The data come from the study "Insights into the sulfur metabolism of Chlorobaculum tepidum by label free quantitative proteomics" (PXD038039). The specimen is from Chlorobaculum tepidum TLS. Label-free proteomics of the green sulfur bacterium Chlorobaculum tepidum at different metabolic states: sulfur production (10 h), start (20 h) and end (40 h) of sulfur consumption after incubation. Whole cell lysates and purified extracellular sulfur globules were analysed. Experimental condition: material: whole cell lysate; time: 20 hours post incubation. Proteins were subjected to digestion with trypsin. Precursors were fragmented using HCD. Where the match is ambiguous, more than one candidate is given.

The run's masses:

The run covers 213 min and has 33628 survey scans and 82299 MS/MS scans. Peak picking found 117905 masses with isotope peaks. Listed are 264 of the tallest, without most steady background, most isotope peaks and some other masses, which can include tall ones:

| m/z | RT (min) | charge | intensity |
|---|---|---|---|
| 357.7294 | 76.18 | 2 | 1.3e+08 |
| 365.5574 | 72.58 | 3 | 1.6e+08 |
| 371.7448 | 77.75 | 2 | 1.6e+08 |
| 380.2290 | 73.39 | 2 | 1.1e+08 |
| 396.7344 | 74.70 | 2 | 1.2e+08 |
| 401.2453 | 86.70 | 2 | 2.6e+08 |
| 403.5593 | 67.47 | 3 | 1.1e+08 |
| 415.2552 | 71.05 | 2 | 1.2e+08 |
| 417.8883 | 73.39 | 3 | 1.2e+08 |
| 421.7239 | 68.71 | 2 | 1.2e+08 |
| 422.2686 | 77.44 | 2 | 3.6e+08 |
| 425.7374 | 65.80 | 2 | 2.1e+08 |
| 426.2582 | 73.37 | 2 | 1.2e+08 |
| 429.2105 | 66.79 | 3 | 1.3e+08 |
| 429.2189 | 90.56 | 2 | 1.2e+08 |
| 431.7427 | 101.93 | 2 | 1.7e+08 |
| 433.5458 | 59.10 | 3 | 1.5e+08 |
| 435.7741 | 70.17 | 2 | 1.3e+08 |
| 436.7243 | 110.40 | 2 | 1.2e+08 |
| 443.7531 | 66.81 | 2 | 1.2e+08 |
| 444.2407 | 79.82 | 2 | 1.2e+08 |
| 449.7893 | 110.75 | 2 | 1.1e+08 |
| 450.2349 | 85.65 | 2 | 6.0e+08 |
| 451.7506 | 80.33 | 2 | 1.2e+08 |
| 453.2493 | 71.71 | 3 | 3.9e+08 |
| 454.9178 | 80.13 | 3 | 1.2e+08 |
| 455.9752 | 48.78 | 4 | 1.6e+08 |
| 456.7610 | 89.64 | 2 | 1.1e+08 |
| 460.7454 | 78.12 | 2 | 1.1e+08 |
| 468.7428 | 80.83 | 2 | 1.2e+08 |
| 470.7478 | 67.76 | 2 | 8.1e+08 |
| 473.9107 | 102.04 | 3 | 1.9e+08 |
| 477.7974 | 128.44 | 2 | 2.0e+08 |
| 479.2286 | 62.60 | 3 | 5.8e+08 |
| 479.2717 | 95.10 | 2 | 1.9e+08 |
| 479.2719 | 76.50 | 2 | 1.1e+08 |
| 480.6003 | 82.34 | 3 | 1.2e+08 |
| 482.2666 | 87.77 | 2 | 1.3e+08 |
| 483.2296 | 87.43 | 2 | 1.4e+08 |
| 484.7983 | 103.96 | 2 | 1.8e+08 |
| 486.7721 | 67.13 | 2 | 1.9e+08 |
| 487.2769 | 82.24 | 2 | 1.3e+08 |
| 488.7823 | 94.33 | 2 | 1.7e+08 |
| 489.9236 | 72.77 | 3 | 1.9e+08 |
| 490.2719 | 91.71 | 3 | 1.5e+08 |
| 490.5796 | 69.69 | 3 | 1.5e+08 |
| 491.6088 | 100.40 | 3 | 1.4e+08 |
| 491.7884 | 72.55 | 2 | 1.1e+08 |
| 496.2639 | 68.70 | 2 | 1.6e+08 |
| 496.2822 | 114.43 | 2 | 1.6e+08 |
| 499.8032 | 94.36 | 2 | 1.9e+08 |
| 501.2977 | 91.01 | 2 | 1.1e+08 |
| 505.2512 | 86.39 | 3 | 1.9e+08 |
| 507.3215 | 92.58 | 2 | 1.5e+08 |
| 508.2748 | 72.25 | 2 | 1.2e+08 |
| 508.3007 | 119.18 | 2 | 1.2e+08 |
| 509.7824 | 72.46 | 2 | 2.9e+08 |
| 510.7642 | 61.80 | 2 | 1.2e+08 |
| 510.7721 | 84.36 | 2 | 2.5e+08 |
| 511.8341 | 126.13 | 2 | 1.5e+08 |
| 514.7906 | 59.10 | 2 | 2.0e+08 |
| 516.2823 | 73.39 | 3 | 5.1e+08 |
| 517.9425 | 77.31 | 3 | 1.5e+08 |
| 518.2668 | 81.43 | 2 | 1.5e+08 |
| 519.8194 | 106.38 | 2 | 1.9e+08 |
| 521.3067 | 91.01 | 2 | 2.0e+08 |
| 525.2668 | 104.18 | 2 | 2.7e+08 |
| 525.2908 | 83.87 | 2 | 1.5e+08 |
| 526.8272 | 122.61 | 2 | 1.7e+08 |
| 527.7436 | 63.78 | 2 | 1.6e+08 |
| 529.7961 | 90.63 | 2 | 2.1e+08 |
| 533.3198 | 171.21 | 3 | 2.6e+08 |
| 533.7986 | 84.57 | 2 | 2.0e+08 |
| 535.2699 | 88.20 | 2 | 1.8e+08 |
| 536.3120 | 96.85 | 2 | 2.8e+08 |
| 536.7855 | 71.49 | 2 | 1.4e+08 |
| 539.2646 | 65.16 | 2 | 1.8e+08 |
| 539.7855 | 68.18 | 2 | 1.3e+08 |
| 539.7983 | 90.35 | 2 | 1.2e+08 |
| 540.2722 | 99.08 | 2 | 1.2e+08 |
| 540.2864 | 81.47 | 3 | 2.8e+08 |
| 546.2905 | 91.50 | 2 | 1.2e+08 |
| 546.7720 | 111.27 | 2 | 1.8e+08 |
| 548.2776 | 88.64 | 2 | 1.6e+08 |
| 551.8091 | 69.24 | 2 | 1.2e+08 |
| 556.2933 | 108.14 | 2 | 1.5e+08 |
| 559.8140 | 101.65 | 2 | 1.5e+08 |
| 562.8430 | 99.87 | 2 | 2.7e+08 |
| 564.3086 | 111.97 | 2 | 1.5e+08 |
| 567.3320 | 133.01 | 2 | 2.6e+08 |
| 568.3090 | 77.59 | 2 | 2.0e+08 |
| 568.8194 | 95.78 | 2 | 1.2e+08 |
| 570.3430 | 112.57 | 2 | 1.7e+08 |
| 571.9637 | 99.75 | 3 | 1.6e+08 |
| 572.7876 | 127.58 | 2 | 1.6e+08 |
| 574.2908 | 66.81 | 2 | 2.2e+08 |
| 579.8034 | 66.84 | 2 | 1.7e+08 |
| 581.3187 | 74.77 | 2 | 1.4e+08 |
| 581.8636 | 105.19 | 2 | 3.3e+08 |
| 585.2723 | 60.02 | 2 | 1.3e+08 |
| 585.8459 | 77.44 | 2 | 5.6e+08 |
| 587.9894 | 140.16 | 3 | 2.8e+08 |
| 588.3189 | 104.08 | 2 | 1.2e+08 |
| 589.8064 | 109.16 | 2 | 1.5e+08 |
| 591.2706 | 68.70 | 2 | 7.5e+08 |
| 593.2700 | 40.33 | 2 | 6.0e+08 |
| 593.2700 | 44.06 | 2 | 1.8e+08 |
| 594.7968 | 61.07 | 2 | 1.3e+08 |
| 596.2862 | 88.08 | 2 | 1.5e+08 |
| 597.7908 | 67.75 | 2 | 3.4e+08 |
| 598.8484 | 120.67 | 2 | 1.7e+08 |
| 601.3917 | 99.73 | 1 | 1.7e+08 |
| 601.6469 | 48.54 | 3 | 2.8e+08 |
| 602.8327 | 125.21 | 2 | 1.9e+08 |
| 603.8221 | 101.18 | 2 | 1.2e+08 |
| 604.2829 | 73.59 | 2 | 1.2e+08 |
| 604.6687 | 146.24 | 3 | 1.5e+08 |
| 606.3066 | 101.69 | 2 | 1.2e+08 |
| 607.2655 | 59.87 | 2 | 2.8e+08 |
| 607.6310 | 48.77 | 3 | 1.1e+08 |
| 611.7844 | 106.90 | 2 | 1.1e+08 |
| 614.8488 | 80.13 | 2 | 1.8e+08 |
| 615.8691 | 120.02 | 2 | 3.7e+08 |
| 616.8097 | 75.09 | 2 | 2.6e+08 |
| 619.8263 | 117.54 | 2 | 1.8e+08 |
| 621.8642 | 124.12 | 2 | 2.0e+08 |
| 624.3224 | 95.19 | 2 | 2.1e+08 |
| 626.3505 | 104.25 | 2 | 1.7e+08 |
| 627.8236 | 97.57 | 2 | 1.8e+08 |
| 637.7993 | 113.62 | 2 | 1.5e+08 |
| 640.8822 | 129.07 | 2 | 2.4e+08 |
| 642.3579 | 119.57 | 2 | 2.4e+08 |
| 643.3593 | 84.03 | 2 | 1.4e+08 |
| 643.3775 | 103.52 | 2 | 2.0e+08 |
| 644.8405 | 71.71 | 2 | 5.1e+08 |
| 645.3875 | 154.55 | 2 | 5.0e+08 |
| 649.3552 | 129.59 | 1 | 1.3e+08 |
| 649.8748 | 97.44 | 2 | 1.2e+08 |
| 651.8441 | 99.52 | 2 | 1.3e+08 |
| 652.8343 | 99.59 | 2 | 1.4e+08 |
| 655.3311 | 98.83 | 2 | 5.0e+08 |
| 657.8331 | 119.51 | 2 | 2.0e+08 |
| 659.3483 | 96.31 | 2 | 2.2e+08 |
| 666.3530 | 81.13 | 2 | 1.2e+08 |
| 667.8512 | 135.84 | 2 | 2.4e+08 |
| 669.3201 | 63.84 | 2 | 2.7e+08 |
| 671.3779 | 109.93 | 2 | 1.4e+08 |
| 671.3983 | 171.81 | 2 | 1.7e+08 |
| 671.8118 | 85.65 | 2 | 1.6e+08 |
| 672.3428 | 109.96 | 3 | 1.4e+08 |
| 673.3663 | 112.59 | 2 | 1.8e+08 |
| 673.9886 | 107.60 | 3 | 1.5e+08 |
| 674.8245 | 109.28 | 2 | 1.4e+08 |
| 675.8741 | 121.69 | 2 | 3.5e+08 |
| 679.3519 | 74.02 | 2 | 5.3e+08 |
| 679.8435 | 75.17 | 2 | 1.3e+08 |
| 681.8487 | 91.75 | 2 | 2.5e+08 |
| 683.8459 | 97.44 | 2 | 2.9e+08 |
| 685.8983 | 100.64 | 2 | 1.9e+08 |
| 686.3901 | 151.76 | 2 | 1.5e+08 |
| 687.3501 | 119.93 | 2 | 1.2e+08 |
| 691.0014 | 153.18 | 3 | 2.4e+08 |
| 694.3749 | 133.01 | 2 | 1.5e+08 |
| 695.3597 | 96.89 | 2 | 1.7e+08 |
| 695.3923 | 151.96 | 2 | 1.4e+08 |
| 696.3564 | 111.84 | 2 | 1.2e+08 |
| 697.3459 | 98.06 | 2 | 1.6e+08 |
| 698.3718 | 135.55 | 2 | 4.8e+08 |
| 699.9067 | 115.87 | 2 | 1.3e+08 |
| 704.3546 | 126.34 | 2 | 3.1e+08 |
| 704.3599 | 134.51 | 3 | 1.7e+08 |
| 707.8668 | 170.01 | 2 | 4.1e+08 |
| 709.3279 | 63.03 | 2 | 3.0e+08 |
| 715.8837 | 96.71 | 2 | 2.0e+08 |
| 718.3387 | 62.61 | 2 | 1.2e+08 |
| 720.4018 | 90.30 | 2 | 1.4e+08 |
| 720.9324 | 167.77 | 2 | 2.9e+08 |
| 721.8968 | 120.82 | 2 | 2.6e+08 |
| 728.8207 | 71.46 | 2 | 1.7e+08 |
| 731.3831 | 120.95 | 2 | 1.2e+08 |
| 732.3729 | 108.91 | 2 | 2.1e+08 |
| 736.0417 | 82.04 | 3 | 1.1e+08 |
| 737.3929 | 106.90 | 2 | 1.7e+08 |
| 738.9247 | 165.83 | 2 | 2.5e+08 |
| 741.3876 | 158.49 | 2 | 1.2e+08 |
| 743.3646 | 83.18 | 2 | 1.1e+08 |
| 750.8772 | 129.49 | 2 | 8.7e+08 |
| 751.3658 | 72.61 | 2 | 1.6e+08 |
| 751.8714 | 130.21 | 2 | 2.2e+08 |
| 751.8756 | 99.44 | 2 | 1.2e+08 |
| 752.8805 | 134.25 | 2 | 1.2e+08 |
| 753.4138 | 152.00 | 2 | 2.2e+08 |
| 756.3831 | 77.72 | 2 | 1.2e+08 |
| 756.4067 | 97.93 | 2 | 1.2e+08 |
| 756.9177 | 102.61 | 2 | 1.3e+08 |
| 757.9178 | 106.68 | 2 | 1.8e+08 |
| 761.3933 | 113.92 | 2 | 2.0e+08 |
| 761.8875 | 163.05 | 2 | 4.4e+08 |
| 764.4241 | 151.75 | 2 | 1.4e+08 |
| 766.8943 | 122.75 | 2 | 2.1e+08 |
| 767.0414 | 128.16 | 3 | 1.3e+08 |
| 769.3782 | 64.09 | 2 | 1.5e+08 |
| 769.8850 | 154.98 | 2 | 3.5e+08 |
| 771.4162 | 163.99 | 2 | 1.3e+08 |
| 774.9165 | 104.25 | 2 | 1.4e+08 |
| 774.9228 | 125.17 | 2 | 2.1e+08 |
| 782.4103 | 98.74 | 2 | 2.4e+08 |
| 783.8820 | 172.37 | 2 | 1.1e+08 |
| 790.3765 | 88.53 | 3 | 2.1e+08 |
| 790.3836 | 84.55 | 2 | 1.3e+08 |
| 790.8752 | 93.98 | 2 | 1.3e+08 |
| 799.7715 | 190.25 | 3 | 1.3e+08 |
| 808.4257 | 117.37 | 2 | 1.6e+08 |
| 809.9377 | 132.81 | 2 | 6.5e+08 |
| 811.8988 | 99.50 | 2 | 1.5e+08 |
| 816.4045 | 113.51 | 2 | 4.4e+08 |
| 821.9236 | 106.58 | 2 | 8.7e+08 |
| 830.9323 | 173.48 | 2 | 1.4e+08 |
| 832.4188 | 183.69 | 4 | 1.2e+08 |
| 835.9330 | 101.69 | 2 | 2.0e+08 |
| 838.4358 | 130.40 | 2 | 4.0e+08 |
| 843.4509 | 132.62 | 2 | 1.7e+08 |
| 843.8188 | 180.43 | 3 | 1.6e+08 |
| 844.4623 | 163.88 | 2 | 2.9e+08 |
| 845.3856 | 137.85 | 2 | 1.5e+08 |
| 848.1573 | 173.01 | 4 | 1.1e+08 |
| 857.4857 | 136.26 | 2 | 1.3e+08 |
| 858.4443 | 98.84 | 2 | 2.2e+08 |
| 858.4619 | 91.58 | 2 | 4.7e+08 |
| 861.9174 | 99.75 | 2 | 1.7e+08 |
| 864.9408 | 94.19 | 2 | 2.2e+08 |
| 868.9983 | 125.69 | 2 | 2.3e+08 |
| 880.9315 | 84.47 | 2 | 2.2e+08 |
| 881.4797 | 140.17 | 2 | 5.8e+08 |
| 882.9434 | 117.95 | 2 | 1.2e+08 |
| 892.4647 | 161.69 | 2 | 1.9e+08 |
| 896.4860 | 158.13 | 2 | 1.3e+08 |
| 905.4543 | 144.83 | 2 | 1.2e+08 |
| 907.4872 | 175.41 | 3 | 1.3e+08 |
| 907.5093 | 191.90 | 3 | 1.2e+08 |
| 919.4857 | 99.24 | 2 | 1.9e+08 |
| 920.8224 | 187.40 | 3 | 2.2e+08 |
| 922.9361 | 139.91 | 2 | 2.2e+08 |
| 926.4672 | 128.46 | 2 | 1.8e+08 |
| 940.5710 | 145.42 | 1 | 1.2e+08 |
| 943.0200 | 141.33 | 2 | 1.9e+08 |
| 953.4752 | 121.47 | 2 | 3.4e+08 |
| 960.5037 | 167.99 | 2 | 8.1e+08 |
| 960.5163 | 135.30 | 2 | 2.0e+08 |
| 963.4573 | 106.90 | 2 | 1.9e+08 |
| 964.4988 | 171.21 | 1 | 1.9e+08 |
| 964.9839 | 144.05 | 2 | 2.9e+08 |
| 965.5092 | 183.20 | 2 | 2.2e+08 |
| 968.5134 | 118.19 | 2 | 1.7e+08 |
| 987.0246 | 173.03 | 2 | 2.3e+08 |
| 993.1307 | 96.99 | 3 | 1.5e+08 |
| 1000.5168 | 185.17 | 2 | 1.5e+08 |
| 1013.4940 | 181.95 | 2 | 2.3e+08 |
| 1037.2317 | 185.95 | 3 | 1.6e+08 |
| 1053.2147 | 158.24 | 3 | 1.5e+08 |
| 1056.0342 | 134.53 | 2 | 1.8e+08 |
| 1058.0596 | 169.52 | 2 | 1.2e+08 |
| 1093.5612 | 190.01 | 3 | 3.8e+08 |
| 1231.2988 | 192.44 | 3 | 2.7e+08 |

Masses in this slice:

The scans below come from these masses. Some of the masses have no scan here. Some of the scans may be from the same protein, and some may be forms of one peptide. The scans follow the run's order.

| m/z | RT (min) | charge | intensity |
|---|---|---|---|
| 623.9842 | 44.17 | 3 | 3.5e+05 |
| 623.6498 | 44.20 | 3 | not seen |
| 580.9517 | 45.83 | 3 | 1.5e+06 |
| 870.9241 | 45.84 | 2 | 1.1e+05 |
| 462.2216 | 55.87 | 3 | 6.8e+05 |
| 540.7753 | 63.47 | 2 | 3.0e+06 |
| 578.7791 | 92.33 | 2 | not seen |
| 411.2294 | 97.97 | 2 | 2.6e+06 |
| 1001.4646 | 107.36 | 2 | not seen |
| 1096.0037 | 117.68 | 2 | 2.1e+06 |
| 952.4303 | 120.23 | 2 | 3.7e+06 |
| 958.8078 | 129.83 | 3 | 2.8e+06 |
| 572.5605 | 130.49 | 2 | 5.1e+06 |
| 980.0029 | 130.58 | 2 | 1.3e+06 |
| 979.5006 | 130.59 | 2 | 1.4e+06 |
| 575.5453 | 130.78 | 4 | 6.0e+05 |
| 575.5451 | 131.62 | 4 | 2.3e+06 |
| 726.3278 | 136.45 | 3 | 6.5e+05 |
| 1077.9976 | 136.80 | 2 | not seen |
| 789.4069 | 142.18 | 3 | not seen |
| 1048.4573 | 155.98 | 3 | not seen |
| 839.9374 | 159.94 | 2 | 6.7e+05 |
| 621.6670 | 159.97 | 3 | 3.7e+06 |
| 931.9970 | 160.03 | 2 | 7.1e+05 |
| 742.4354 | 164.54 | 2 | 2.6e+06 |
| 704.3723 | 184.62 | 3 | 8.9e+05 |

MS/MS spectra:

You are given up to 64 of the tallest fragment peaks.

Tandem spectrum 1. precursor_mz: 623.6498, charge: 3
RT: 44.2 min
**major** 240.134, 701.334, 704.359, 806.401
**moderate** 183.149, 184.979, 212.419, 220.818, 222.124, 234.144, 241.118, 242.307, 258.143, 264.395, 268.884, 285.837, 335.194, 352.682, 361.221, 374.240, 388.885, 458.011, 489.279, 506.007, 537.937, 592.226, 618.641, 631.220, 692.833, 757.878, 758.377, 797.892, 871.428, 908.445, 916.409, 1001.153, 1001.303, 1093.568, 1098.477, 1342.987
Assignment: KEPIADREPEPGSQTSK
Confidence: 90%
From: Pentapeptide repeat family protein (CT1045, Q8KDK2)
Matched peaks: 234.144 [y2], 240.134 [b2-18], 241.118 [b2-17], 258.143 [b2], 335.194 [y3], 352.682 [y7(2+)], 537.937 [y15(3+)], 701.334 [y13(2+)], 704.359 [y7], 757.878 [y14(2+)], 758.377 [y14(2+) 13C], 797.892 [y15-17(2+)], 806.401 [y15(2+)]

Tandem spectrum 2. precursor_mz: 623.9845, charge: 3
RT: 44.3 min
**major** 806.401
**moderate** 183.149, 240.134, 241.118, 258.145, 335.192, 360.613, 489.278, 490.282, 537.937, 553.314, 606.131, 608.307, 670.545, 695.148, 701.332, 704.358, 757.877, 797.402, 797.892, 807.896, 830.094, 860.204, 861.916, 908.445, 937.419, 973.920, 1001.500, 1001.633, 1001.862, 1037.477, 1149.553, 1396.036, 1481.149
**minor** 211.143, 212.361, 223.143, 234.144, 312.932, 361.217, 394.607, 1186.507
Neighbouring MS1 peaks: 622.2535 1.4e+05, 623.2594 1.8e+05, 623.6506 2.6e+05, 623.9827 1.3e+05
Assignment: KEPIADREPEPGSQTSK with an M+1 precursor
Confidence: 99%
From: Pentapeptide repeat family protein (CT1045, Q8KDK2)
Matched peaks: 183.149 [int. PI-28], 211.143 [int. PI], 234.144 [y2], 240.134 [b2-18], 241.118 [b2-17], 258.145 [b2], 335.192 [y3], 537.937 [y15(3+)], 608.307 [y11(2+)], 701.332 [y13(2+)], 704.358 [y7], 757.877 [y14(2+)], 797.402 [y15-18(2+)], 797.892 [y15-17(2+)], 806.401 [y15(2+)], 861.916 [b16(2+)]

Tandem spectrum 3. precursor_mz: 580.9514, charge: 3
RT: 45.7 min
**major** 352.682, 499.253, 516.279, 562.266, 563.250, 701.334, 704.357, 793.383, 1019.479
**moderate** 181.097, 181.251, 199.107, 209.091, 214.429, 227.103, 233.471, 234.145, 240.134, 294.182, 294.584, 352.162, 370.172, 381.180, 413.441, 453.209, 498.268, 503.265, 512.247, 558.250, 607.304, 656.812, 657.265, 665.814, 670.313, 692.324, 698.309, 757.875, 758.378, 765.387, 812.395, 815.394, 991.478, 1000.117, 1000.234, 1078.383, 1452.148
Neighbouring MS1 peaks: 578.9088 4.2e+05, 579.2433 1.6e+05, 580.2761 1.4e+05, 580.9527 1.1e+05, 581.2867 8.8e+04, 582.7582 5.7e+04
Against scan 1, this peptide measures about 128.10 Da lighter. Shared peaks include that scan's y2, y7, y7(2+), y13(2+) and y14(2+).
Assignment: EPIADREPEPGSQTSK
Confidence: 90%
From: Pentapeptide repeat family protein (CT1045, Q8KDK2)
Matched peaks: 199.107 [a2], 209.091 [b2-18], 227.103 [b2], 234.145 [y2], 352.682 [y7(2+)], 370.172 [int. PGSQ], 512.247 [int. REPE], 558.250 [int. PGSQTS], 607.304 [y6], 656.812 [y12-18(2+)], 665.814 [y12(2+)], 692.324 [y13-18(2+)], 701.334 [y13(2+)], 704.357 [y7], 757.875 [y14(2+)], 758.378 [y14(2+) 13C], 793.383 [b7-18], 815.394 [y8-18], 1019.479 [b9-18]

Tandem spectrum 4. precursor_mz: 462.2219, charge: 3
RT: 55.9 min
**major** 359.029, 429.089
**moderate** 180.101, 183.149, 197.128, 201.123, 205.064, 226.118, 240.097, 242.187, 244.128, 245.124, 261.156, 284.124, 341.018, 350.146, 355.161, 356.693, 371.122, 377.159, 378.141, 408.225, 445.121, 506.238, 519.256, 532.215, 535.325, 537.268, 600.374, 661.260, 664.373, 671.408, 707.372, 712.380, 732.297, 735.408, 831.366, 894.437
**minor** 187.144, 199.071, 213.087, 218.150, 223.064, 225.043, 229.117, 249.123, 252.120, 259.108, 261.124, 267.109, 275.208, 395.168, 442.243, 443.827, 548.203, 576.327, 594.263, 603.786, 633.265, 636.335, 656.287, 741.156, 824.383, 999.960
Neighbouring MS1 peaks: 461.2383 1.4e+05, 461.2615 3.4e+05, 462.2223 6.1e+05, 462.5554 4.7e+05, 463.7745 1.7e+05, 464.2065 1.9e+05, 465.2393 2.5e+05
Assignment: QEHPGEAVEFNK
Confidence: 99%
From: Pentapeptide repeat family protein (CT1045, Q8KDK2)
Matched peaks: 240.097 [b2-18], 244.128 [y2-17], 261.156 [y2], 284.124 [int. PGE], 355.161 [int. PGEA], 377.159 [b3-18], 378.141 [b3-17], 395.168 [b3], 408.225 [y3], 519.256 [y4-18], 532.215 [b5-17], 537.268 [y4], 636.335 [y5], 661.260 [b6-17], 707.372 [y6], 732.297 [b7-17], 831.366 [b8-17]
Probably co-isolated: LM[+15.9949]GDDTAEM[+15.9949]IKK (3+, m/z 461.89): 275.208 [y2], 535.325 [y4], 548.203 [b5], 664.373 [y5], 735.408 [y6]

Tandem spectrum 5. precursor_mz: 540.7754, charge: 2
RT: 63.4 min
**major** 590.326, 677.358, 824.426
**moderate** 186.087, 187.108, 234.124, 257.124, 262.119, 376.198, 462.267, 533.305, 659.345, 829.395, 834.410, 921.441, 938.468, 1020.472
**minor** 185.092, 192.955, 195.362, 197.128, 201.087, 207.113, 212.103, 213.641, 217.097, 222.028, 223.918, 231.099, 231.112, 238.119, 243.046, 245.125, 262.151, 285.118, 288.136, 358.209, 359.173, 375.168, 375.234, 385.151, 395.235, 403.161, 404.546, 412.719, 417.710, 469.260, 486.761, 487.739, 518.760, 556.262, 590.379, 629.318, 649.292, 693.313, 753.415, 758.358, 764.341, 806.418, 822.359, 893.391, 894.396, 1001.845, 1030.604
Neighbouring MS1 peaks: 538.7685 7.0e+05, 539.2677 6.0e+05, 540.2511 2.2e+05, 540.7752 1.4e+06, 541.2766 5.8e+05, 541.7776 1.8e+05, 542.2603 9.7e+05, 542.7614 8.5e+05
Assignment: AANFSGASLSR
Confidence: 99%
From: Pentapeptide repeat family protein (CT1045, Q8KDK2)
Matched peaks: 186.087 [int. AN], 234.124 [int. NF-28], 245.125 [y2-17], 257.124 [b3], 262.119 [int. NF], 262.151 [y2], 358.209 [y3-17], 375.234 [y3], 412.719 [y8(2+)], 462.267 [y4], 533.305 [y5], 590.326 [y6], 659.345 [y7-18], 677.358 [y7], 806.418 [y8-18], 824.426 [y8], 921.441 [y9-17], 938.468 [y9]

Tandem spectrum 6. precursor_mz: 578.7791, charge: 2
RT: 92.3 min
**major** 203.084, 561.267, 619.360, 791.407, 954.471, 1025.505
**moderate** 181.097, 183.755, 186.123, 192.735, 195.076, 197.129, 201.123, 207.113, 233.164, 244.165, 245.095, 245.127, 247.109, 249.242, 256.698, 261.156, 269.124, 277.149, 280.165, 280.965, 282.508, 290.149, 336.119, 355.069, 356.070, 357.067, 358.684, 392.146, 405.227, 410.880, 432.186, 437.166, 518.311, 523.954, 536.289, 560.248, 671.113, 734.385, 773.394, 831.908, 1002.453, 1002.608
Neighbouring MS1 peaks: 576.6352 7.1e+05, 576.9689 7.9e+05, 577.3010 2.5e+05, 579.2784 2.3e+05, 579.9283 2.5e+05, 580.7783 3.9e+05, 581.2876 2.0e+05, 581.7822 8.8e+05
Assignment: MAYGDTIMVR
Confidence: 99%
From: DUF4438 domain-containing protein (CT1979, Q8KB19)
Matched peaks: 203.084 [b2], 336.119 [int. YGD], 405.227 [y3], 437.166 [int. YGDT], 518.311 [y4], 619.360 [y5], 734.385 [y6], 773.394 [y7-18], 791.407 [y7], 954.471 [y8], 1025.505 [y9]

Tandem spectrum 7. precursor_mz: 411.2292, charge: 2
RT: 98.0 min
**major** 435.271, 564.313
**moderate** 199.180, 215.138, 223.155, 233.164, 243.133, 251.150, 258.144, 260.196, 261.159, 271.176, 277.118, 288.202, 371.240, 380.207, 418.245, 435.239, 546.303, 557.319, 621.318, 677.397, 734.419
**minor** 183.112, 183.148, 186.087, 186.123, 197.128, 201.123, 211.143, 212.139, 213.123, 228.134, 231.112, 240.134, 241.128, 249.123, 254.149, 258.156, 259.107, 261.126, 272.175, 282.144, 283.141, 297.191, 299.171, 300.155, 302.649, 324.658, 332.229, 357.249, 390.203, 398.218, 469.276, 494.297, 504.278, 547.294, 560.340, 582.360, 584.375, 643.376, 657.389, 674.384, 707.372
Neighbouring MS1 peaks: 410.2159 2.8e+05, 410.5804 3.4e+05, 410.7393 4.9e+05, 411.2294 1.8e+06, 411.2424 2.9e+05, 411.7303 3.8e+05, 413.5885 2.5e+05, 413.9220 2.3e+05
Assignment: SGLEFIR
Confidence: 99%
From: Alpha-amylase family protein (CT0304, Q8KFM2)
Matched peaks: 215.138 [int. LE-28], 233.164 [int. FI-28], 240.134 [b3-18], 243.133 [int. LE], 249.123 [int. EF-28], 258.144 [b3], 259.107 [int. EF-18], 261.159 [int. FI], 271.176 [y2-17], 277.118 [int. EF], 282.144 [int. GLE-18], 288.202 [y2], 300.155 [int. GLE], 390.203 [int. LEF], 418.245 [y3-17], 435.271 [y3], 546.303 [y4-18], 564.313 [y4], 677.397 [y5], 734.419 [y6]

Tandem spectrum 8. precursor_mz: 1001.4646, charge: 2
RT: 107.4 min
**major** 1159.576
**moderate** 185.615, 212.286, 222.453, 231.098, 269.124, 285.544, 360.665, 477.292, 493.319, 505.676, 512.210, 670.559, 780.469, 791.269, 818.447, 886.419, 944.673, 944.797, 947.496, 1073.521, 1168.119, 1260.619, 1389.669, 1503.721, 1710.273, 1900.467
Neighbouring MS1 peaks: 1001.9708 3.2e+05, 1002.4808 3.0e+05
Assignment: TEPGNNETPDEQLMASIR
Confidence: 90%
From: Alpha-amylase family protein (CT0304, Q8KFM2)
Matched peaks: 231.098 [b2], 269.124 [int. PGN], 512.210 [int. PGNNE], 818.447 [y7], 886.419 [y16(2+)], 947.496 [y8], 1159.576 [y10], 1260.619 [y11], 1389.669 [y12], 1503.721 [y13]

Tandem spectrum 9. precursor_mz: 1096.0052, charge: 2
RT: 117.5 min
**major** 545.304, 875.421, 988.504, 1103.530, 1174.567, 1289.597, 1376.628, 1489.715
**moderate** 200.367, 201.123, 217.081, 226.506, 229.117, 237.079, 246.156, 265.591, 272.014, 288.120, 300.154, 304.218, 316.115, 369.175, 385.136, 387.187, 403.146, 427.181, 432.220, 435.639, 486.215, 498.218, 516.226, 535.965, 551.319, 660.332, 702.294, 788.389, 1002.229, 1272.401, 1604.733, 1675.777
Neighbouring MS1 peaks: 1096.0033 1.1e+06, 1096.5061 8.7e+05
Assignment: ADLSEADLSDADLSGADLGEAR
Confidence: 99%
From: Pentapeptide repeat family protein (CT1045, Q8KDK2)
Matched peaks: 201.123 [int. LS], 217.081 [int. SE], 229.117 [int. DL], 246.156 [y2], 288.120 [int. SEA], 300.154 [b3], 316.115 [int. EAD], 369.175 [b4-18], 387.187 [b4], 403.146 [int. SEAD], 432.220 [y4], 498.218 [b5-18], 516.226 [b5], 545.304 [y5], 660.332 [y6], 702.294 [b7], 788.389 [y8], 875.421 [y9], 988.504 [y10], 1103.530 [y11], 1174.567 [y12], 1289.597 [y13], 1376.628 [y14], 1489.715 [y15], 1604.733 [y16], 1675.777 [y17]

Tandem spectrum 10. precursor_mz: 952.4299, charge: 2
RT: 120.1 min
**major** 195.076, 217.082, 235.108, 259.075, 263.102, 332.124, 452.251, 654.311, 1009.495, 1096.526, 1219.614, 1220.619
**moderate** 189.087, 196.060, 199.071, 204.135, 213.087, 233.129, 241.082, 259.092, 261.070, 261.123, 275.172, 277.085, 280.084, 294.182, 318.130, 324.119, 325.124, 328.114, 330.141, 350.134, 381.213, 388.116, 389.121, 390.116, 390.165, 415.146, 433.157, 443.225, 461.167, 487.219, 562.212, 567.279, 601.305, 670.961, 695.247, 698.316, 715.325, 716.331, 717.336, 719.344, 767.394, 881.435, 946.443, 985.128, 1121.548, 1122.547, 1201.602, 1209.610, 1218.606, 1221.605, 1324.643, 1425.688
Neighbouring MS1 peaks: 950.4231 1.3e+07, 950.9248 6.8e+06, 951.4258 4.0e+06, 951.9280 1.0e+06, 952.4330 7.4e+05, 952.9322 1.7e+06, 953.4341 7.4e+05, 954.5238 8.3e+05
Assignment: DFSETDLSGANLSDASFK
Confidence: 99%
From: Pentapeptide repeat family protein (CT1045, Q8KDK2)
Matched peaks: 189.087 [int. SE-28], 199.071 [int. SE-18], 217.082 [int. SE], 235.108 [a2], 263.102 [b2], 294.182 [y2], 318.130 [int. SET], 330.141 [int. SGAN], 332.124 [b3-18], 350.134 [b3], 381.213 [y3], 433.157 [int. SETD], 452.251 [y4], 461.167 [b4-18], 562.212 [b5-18], 567.279 [y5], 654.311 [y6], 695.247 [b6], 767.394 [y7], 881.435 [y8], 1009.495 [y10], 1096.526 [y11], 1209.610 [y12], 1324.643 [y13], 1425.688 [y14]

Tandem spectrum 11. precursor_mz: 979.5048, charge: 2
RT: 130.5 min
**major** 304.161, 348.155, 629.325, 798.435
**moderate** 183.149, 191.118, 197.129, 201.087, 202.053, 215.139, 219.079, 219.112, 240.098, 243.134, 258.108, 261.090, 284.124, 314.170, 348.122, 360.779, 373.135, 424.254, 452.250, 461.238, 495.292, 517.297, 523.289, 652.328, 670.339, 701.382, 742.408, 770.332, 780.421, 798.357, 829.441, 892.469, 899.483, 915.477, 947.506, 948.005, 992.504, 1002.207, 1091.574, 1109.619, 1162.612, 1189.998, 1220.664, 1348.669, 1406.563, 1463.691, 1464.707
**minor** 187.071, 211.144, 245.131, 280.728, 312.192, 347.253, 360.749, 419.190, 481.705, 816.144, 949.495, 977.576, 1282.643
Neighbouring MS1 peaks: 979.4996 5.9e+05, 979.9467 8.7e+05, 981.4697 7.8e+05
Assignment: FAEIMEQPLTPPSGIAEK
Confidence: 90%
From: Alpha-amylase family protein (CT0304, Q8KFM2)
Matched peaks: 191.118 [a2], 219.112 [b2], 312.192 [int. PLT], 314.170 [int. AEI], 348.155 [b3], 452.250 [int. PPSGI], 461.238 [b4], 517.297 [y5], 523.289 [int. PPSGIA], 701.382 [y7], 780.421 [y8-18], 798.435 [y8], 899.483 [y9], 1109.619 [y11]
Probably co-isolated: AM[+15.9949]EFDGEAVYSLPIDER (2+, m/z 979.45): 219.079 [b2], 304.161 [y2], 348.122 [b3], 419.190 [y3], 629.325 [y5], 742.408 [y6], 829.441 [y7], 992.504 [y8], 1091.574 [y9], 1162.612 [y10], 1348.669 [y12], 1463.691 [y13]

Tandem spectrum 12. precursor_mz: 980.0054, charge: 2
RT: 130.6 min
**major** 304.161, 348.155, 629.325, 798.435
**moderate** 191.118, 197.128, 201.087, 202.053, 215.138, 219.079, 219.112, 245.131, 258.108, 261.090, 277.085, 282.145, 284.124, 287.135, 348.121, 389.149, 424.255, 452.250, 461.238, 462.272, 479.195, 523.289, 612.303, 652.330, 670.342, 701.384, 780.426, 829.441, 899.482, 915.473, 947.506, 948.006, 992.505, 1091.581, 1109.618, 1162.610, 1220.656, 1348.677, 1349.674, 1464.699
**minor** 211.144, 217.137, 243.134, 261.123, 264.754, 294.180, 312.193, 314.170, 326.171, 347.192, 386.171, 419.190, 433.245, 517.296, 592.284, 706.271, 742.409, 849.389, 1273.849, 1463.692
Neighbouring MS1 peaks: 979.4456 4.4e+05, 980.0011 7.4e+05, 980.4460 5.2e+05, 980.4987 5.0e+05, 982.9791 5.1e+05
Assignment: FAEIMEQPLTPPSGIAEK with an M+1 precursor
Confidence: 99%
From: Alpha-amylase family protein (CT0304, Q8KFM2)
Matched peaks: 191.118 [a2], 219.112 [b2], 282.145 [int. PPS], 294.180 [int. PLT-18], 312.193 [int. PLT], 314.170 [int. AEI], 347.192 [y3], 348.155 [b3], 389.149 [int. MEQ], 433.245 [a4], 452.250 [int. PPSGI], 461.238 [b4], 517.296 [y5], 523.289 [int. PPSGIA], 592.284 [b5], 701.384 [y7], 780.426 [y8-18], 798.435 [y8], 899.482 [y9], 1109.618 [y11], 1220.656 [y12-17]

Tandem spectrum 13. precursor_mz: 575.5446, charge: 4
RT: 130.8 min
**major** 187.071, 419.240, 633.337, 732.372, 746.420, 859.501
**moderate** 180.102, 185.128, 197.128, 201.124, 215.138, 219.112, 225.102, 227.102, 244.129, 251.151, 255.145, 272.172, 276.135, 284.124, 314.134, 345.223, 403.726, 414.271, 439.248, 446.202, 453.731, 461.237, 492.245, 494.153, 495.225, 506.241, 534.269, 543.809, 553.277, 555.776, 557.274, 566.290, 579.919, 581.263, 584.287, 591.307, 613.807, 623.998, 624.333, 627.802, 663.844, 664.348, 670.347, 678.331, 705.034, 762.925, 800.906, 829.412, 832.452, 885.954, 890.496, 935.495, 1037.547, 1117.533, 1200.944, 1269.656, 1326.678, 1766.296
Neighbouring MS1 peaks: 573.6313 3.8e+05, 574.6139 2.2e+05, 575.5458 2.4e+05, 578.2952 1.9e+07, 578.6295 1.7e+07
Assignment: GESGVVIGHHGGSEHIIVDFPR
Confidence: 99%
From: DUF4438 domain-containing protein (CT1979, Q8KB19)
Matched peaks: 187.071 [b2], 244.129 [int. SGV], 251.151 [int. HI], 255.145 [y2-17], 272.172 [y2], 419.240 [y3], 534.269 [y4], 553.277 [y15(3+)], 623.998 [y17(3+)], 624.333 [b7-18], 633.337 [y5], 663.844 [y12(2+)], 664.348 [y12(2+) 13C], 705.034 [y20(3+)], 732.372 [y13(2+)], 746.420 [y6], 800.906 [y14(2+)], 829.412 [y15(2+)], 859.501 [y7], 885.954 [y16(2+)], 935.495 [y17(2+)], 1269.656 [y11], 1326.678 [y12]

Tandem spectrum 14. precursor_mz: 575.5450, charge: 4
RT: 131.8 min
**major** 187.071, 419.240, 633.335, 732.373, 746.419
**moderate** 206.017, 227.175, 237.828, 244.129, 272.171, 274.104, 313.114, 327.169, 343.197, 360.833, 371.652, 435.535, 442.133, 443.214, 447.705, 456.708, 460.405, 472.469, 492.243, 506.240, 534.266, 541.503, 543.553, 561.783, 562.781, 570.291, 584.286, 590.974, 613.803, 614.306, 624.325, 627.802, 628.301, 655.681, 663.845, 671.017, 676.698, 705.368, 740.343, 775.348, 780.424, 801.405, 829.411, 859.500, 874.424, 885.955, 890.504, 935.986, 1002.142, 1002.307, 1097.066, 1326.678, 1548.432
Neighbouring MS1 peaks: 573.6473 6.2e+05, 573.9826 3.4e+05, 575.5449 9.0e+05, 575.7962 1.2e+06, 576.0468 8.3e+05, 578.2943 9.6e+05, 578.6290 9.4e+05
Same precursor as scan 13. The peaks in common include that scan's y5, y6, y7, y12, y12(2+), y13(2+), y15(2+) and y16(2+).
Assignment: GESGVVIGHHGGSEHIIVDFPR
Confidence: 99%
From: DUF4438 domain-containing protein (CT1979, Q8KB19)
Matched peaks: 187.071 [b2], 227.175 [int. II], 244.129 [int. SGV], 272.171 [y2], 274.104 [b3], 313.114 [b4-18], 343.197 [int. SGVV], 419.240 [y3], 534.266 [y4], 590.974 [y16(3+)], 633.335 [y5], 663.845 [y12(2+)], 732.373 [y13(2+)], 746.419 [y6], 829.411 [y15(2+)], 859.500 [y7], 885.955 [y16(2+)], 1326.678 [y12]

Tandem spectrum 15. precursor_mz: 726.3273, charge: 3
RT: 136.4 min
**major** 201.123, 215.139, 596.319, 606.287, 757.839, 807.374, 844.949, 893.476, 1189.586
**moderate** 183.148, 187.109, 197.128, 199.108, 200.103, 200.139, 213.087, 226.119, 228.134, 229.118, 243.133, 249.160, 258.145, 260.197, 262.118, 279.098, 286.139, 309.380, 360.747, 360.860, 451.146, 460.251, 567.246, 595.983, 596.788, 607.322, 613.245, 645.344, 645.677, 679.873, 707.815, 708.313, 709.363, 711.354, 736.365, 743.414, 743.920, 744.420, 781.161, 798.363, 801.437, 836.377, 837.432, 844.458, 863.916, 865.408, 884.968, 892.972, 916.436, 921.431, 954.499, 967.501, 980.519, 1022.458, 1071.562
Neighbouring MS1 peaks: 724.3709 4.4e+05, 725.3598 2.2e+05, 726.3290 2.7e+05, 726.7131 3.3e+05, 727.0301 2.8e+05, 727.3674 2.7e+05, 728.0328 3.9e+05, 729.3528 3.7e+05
Assignment: GDYDIVTSDPGAVEEFGLDR and a sodium ion in place of a proton (+21.982 Da), position not fixed by the fragments
Confidence: 40%
Could also be: other (60%)
From: DUF4438 domain-containing protein (CT1979, Q8KB19), if the peptide is right
Matched peaks: 226.119 [int. PGA], 228.134 [int. GAV], 286.139 [int. GLD], 451.146 [b4], 460.251 [y4], 607.322 [y5], 736.365 [y6], 757.839 [y14(2+)], 798.363 [y15-18(2+)], 807.374 [y15(2+)], 863.916 [y16(2+)], 865.408 [y7], 921.431 [y17(2+)], 1189.586 [y11]

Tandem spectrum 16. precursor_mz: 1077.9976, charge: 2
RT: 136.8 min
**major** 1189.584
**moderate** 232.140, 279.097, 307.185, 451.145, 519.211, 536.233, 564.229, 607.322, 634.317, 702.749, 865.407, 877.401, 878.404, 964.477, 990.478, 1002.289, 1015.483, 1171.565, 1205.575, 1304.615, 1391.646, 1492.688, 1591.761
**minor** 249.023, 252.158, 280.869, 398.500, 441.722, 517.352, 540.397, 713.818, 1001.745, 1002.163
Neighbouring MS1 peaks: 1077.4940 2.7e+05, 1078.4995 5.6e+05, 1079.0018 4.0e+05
Assignment: GDYDIVTSDPGAVEEFGLDR
Confidence: 90%
From: DUF4438 domain-containing protein (CT1979, Q8KB19)
Matched peaks: 279.097 [int. DY], 451.145 [b4], 536.233 [a5], 564.229 [b5], 607.322 [y5], 865.407 [y7], 964.477 [y8], 1171.565 [y11-18], 1189.584 [y11], 1304.615 [y12], 1391.646 [y13], 1492.688 [y14], 1591.761 [y15]

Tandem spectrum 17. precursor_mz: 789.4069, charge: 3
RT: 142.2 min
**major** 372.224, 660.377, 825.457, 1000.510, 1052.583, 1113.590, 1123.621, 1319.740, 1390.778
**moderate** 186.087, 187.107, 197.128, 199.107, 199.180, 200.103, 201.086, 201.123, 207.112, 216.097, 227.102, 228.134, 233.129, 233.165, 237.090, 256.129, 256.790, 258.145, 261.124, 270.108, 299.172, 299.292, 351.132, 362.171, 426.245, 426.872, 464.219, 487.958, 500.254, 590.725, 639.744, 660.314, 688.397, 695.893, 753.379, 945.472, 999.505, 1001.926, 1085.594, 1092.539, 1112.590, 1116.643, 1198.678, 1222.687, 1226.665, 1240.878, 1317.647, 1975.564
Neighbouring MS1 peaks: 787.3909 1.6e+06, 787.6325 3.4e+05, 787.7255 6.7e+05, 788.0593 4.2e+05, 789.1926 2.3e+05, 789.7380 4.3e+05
Assignment: SSNGSAQASSVAPVAGAVHALSELR
Confidence: 90%
From: Iron-sulfur cluster-binding protein (CT1701, Q8KBT2)
Matched peaks: 200.103 [int. AGA], 216.097 [int. GSA], 228.134 [int. VAG], 258.145 [int. SVA], 299.172 [int. VAGA], 660.377 [y13(2+)], 688.397 [y6], 695.893 [y14(2+)], 825.457 [y7], 1052.583 [y10], 1123.621 [y11], 1222.687 [y12], 1319.740 [y13], 1390.778 [y14]

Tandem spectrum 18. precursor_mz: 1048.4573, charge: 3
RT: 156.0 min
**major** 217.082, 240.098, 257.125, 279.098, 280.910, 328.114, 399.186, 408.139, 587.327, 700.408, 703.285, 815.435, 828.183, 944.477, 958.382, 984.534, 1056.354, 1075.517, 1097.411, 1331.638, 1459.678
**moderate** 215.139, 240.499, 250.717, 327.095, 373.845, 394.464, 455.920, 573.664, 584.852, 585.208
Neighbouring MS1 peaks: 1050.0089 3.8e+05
Assignment: not identified
Seems to contain ions of: YDEISEEM[+15.9949]MPDDVLQQQMEDLGQQVR (3+, m/z 1048.13): 279.098 [b2], 408.139 [b3], 587.327 [y5], 700.408 [y6], 815.435 [y7], 944.477 [y8], 1075.517 [y9], 1331.638 [y11]

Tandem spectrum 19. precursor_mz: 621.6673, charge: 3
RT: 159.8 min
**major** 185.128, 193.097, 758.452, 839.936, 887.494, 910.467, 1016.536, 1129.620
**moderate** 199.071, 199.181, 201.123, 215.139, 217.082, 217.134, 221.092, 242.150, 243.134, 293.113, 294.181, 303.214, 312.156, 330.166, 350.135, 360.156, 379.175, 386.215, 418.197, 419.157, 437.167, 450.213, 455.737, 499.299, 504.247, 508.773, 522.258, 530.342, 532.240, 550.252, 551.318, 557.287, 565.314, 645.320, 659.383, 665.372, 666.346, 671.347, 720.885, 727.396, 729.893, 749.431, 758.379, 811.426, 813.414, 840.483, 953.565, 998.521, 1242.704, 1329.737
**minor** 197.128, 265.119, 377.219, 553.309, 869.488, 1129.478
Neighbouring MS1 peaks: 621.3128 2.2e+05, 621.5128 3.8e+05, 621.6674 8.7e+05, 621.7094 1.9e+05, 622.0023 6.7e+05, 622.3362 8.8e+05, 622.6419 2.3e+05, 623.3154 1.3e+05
Assignment: ALGYESLLEEVENIKR
Confidence: 99%
From: Alpha-amylase family protein (CT0304, Q8KFM2)
Matched peaks: 185.128 [b2], 193.097 [int. GY-28], 199.071 [int. ES-18], 201.123 [int. SL], 215.139 [int. LE-28], 217.082 [int. ES], 221.092 [int. GY], 242.150 [b3], 243.134 [int. LE], 265.119 [int. YE-28], 293.113 [int. YE], 303.214 [y2], 312.156 [int. ESL-18], 330.166 [int. ESL], 350.135 [int. GYE], 437.167 [int. GYES], 508.773 [y8(2+)], 530.342 [y4], 565.314 [y9(2+)], 659.383 [y5], 665.372 [y11(2+)], 720.885 [y12-18(2+)], 729.893 [y12(2+)], 758.452 [y6], 811.426 [y13(2+)], 839.936 [y14(2+)], 869.488 [y7-18], 887.494 [y7], 998.521 [y8-18], 1016.536 [y8], 1129.620 [y9], 1242.704 [y10], 1329.737 [y11]
Probably co-isolated: KHSTVPVIETGAGIVHTYFDQSGDLAM[+15.9949]GR (5+, m/z 621.31): 379.175 [y3], 450.213 [y4], 553.309 [b5], 749.431 [b7]

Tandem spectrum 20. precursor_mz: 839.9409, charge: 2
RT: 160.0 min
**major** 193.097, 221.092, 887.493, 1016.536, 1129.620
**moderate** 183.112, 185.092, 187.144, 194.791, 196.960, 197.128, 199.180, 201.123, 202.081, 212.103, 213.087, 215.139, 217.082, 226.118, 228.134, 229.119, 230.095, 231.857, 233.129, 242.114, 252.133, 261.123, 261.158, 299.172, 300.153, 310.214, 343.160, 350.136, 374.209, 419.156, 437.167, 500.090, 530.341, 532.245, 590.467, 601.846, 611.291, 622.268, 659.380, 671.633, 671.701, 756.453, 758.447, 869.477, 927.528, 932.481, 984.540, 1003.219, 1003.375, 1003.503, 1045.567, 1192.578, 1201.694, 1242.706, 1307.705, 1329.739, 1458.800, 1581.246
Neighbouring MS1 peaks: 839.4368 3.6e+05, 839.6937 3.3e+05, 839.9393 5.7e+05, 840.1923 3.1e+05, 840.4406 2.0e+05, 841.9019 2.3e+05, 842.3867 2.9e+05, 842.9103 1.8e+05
Compared with scan 19, this peptide measures about 184.11 Da lighter. The peaks in common include that scan's y4, y5, y6, y7, y8, y9, y10 and y11.
Assignment: GYESLLEEVENIKR
Confidence: 90%
From: Alpha-amylase family protein (CT0304, Q8KFM2)
Matched peaks: 183.112 [int. SL-18], 193.097 [a2], 201.123 [int. SL], 217.082 [int. ES], 221.092 [b2], 228.134 [int. NI], 229.119 [int. EV], 343.160 [int. VEN], 350.136 [b3], 419.156 [b4-18], 437.167 [b4], 530.341 [y4], 532.245 [b5-18], 659.380 [y5], 758.447 [y6], 869.477 [y7-18], 887.493 [y7], 1016.536 [y8], 1129.620 [y9], 1242.706 [y10], 1329.739 [y11]

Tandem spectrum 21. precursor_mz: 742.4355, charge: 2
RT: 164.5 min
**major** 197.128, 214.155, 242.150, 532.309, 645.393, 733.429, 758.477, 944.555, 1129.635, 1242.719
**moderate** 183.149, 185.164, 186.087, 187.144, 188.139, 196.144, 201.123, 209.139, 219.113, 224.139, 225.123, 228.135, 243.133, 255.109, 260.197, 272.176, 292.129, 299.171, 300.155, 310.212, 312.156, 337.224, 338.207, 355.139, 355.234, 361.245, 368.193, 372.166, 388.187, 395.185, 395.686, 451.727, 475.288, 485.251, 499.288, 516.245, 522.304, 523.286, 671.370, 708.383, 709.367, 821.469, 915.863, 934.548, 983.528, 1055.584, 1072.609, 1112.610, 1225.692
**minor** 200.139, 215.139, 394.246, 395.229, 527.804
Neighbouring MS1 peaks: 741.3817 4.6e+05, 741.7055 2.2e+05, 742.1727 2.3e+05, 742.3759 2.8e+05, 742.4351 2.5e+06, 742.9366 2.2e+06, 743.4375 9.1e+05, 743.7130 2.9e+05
Assignment: QIIGQWLLGNTLK
Confidence: 99%
From: Alpha-amylase family protein (CT0304, Q8KFM2)
Matched peaks: 186.087 [int. GQ], 187.144 [int. TL-28], 197.128 [int. TL-18], 214.155 [a2], 215.139 [int. TL], 224.139 [b2-18], 225.123 [b2-17], 242.150 [b2], 260.197 [y2], 299.171 [int. IGQ], 337.224 [b3-18], 338.207 [b3-17], 355.234 [b3], 361.245 [y3], 372.166 [int. GQW], 394.246 [b4-18], 395.229 [b4-17], 475.288 [y4], 485.251 [int. IGQW], 522.304 [b5-18], 523.286 [b5-17], 527.804 [y9-18(2+)], 532.309 [y5], 645.393 [y6], 708.383 [b6-18], 709.367 [b6-17], 733.429 [prec-18(2+)], 758.477 [y7], 821.469 [b7-18], 934.548 [b8-18], 944.555 [y8], 1055.584 [y9-17], 1072.609 [y9], 1112.610 [y10-17], 1129.635 [y10], 1225.692 [y11-17], 1242.719 [y11]

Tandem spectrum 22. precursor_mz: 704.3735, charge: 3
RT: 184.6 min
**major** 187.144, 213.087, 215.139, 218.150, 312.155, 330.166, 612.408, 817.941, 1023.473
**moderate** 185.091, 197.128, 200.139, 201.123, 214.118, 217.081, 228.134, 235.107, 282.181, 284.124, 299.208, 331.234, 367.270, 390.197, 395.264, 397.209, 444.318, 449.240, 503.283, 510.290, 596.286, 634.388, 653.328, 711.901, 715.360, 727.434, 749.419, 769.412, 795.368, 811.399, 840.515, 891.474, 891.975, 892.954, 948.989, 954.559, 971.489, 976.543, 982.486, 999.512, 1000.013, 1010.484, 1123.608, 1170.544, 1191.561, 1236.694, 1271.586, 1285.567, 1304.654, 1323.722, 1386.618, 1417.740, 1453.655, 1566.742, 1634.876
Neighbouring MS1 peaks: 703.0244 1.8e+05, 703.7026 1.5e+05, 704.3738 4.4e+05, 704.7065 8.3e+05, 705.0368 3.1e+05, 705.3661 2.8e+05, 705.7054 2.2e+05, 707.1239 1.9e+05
Assignment: not identified

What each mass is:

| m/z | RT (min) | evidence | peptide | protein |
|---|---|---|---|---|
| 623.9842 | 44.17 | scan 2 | KEPIADREPEPGSQTSK with an M+1 precursor | Pentapeptide repeat family protein (Q8KDK2) |
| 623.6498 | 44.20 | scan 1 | KEPIADREPEPGSQTSK | Pentapeptide repeat family protein (Q8KDK2) |
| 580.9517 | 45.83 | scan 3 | EPIADREPEPGSQTSK | Pentapeptide repeat family protein (Q8KDK2) |
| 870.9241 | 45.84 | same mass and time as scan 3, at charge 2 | EPIADREPEPGSQTSK | Pentapeptide repeat family protein (Q8KDK2) |
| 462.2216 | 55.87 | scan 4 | QEHPGEAVEFNK | Pentapeptide repeat family protein (Q8KDK2) |
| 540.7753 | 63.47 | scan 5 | AANFSGASLSR | Pentapeptide repeat family protein (Q8KDK2) |
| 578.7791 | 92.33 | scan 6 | MAYGDTIMVR | DUF4438 domain-containing protein (Q8KB19) |
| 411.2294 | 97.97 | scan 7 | SGLEFIR | Alpha-amylase family protein (Q8KFM2) |
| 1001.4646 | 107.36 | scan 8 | TEPGNNETPDEQLMASIR | Alpha-amylase family protein (Q8KFM2) |
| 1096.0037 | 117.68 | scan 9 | ADLSEADLSDADLSGADLGEAR | Pentapeptide repeat family protein (Q8KDK2) |
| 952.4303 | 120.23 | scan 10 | DFSETDLSGANLSDASFK | Pentapeptide repeat family protein (Q8KDK2) |
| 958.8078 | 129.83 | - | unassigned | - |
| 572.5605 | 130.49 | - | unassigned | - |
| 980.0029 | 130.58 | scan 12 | FAEIMEQPLTPPSGIAEK with an M+1 precursor | Alpha-amylase family protein (Q8KFM2) |
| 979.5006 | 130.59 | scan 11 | FAEIMEQPLTPPSGIAEK | Alpha-amylase family protein (Q8KFM2) |
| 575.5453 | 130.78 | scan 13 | GESGVVIGHHGGSEHIIVDFPR | DUF4438 domain-containing protein (Q8KB19) |
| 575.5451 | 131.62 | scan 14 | GESGVVIGHHGGSEHIIVDFPR | DUF4438 domain-containing protein (Q8KB19) |
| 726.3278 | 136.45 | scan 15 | GDYDIVTSDPGAVEEFGLDR plus a sodium ion in place of a proton (+21.982 Da), site not determined (only a guess) | DUF4438 domain-containing protein (Q8KB19), if the peptide is right |
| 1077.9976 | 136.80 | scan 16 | GDYDIVTSDPGAVEEFGLDR | DUF4438 domain-containing protein (Q8KB19) |
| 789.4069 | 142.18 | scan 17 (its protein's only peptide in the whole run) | SSNGSAQASSVAPVAGAVHALSELR | Iron-sulfur cluster-binding protein (Q8KBT2) (rests on one peptide) |
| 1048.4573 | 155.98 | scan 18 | unassigned | - |
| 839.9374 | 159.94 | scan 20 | GYESLLEEVENIKR | Alpha-amylase family protein (Q8KFM2) |
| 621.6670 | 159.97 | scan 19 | ALGYESLLEEVENIKR | Alpha-amylase family protein (Q8KFM2) |
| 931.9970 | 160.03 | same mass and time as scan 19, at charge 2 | ALGYESLLEEVENIKR | Alpha-amylase family protein (Q8KFM2) |
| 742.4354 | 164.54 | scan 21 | QIIGQWLLGNTLK | Alpha-amylase family protein (Q8KFM2) |
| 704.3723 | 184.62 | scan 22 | unassigned | - |

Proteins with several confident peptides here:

- Scans 1, 2, 3, 4, 5, 9 and 10: 6 peptides of Pentapeptide repeat family protein (CT1045, Q8KDK2). These scans cover residues 4-20, 40-51, 53-81 and 232-253 of its 549 residues.
- Scans 6, 13, 14 and 16: 3 peptides of DUF4438 domain-containing protein (CT1979, Q8KB19). These scans cover residues 113-134, 140-149 and 211-230 of its 305 residues. Scan 15 may belong here too.
- Scans 7, 8, 11, 12, 19, 20 and 21: 6 peptides of Alpha-amylase family protein (CT0304, Q8KFM2). These scans cover residues 817-823, 930-947, 955-970, 1011-1023 and 1053-1070 of its 1156 residues.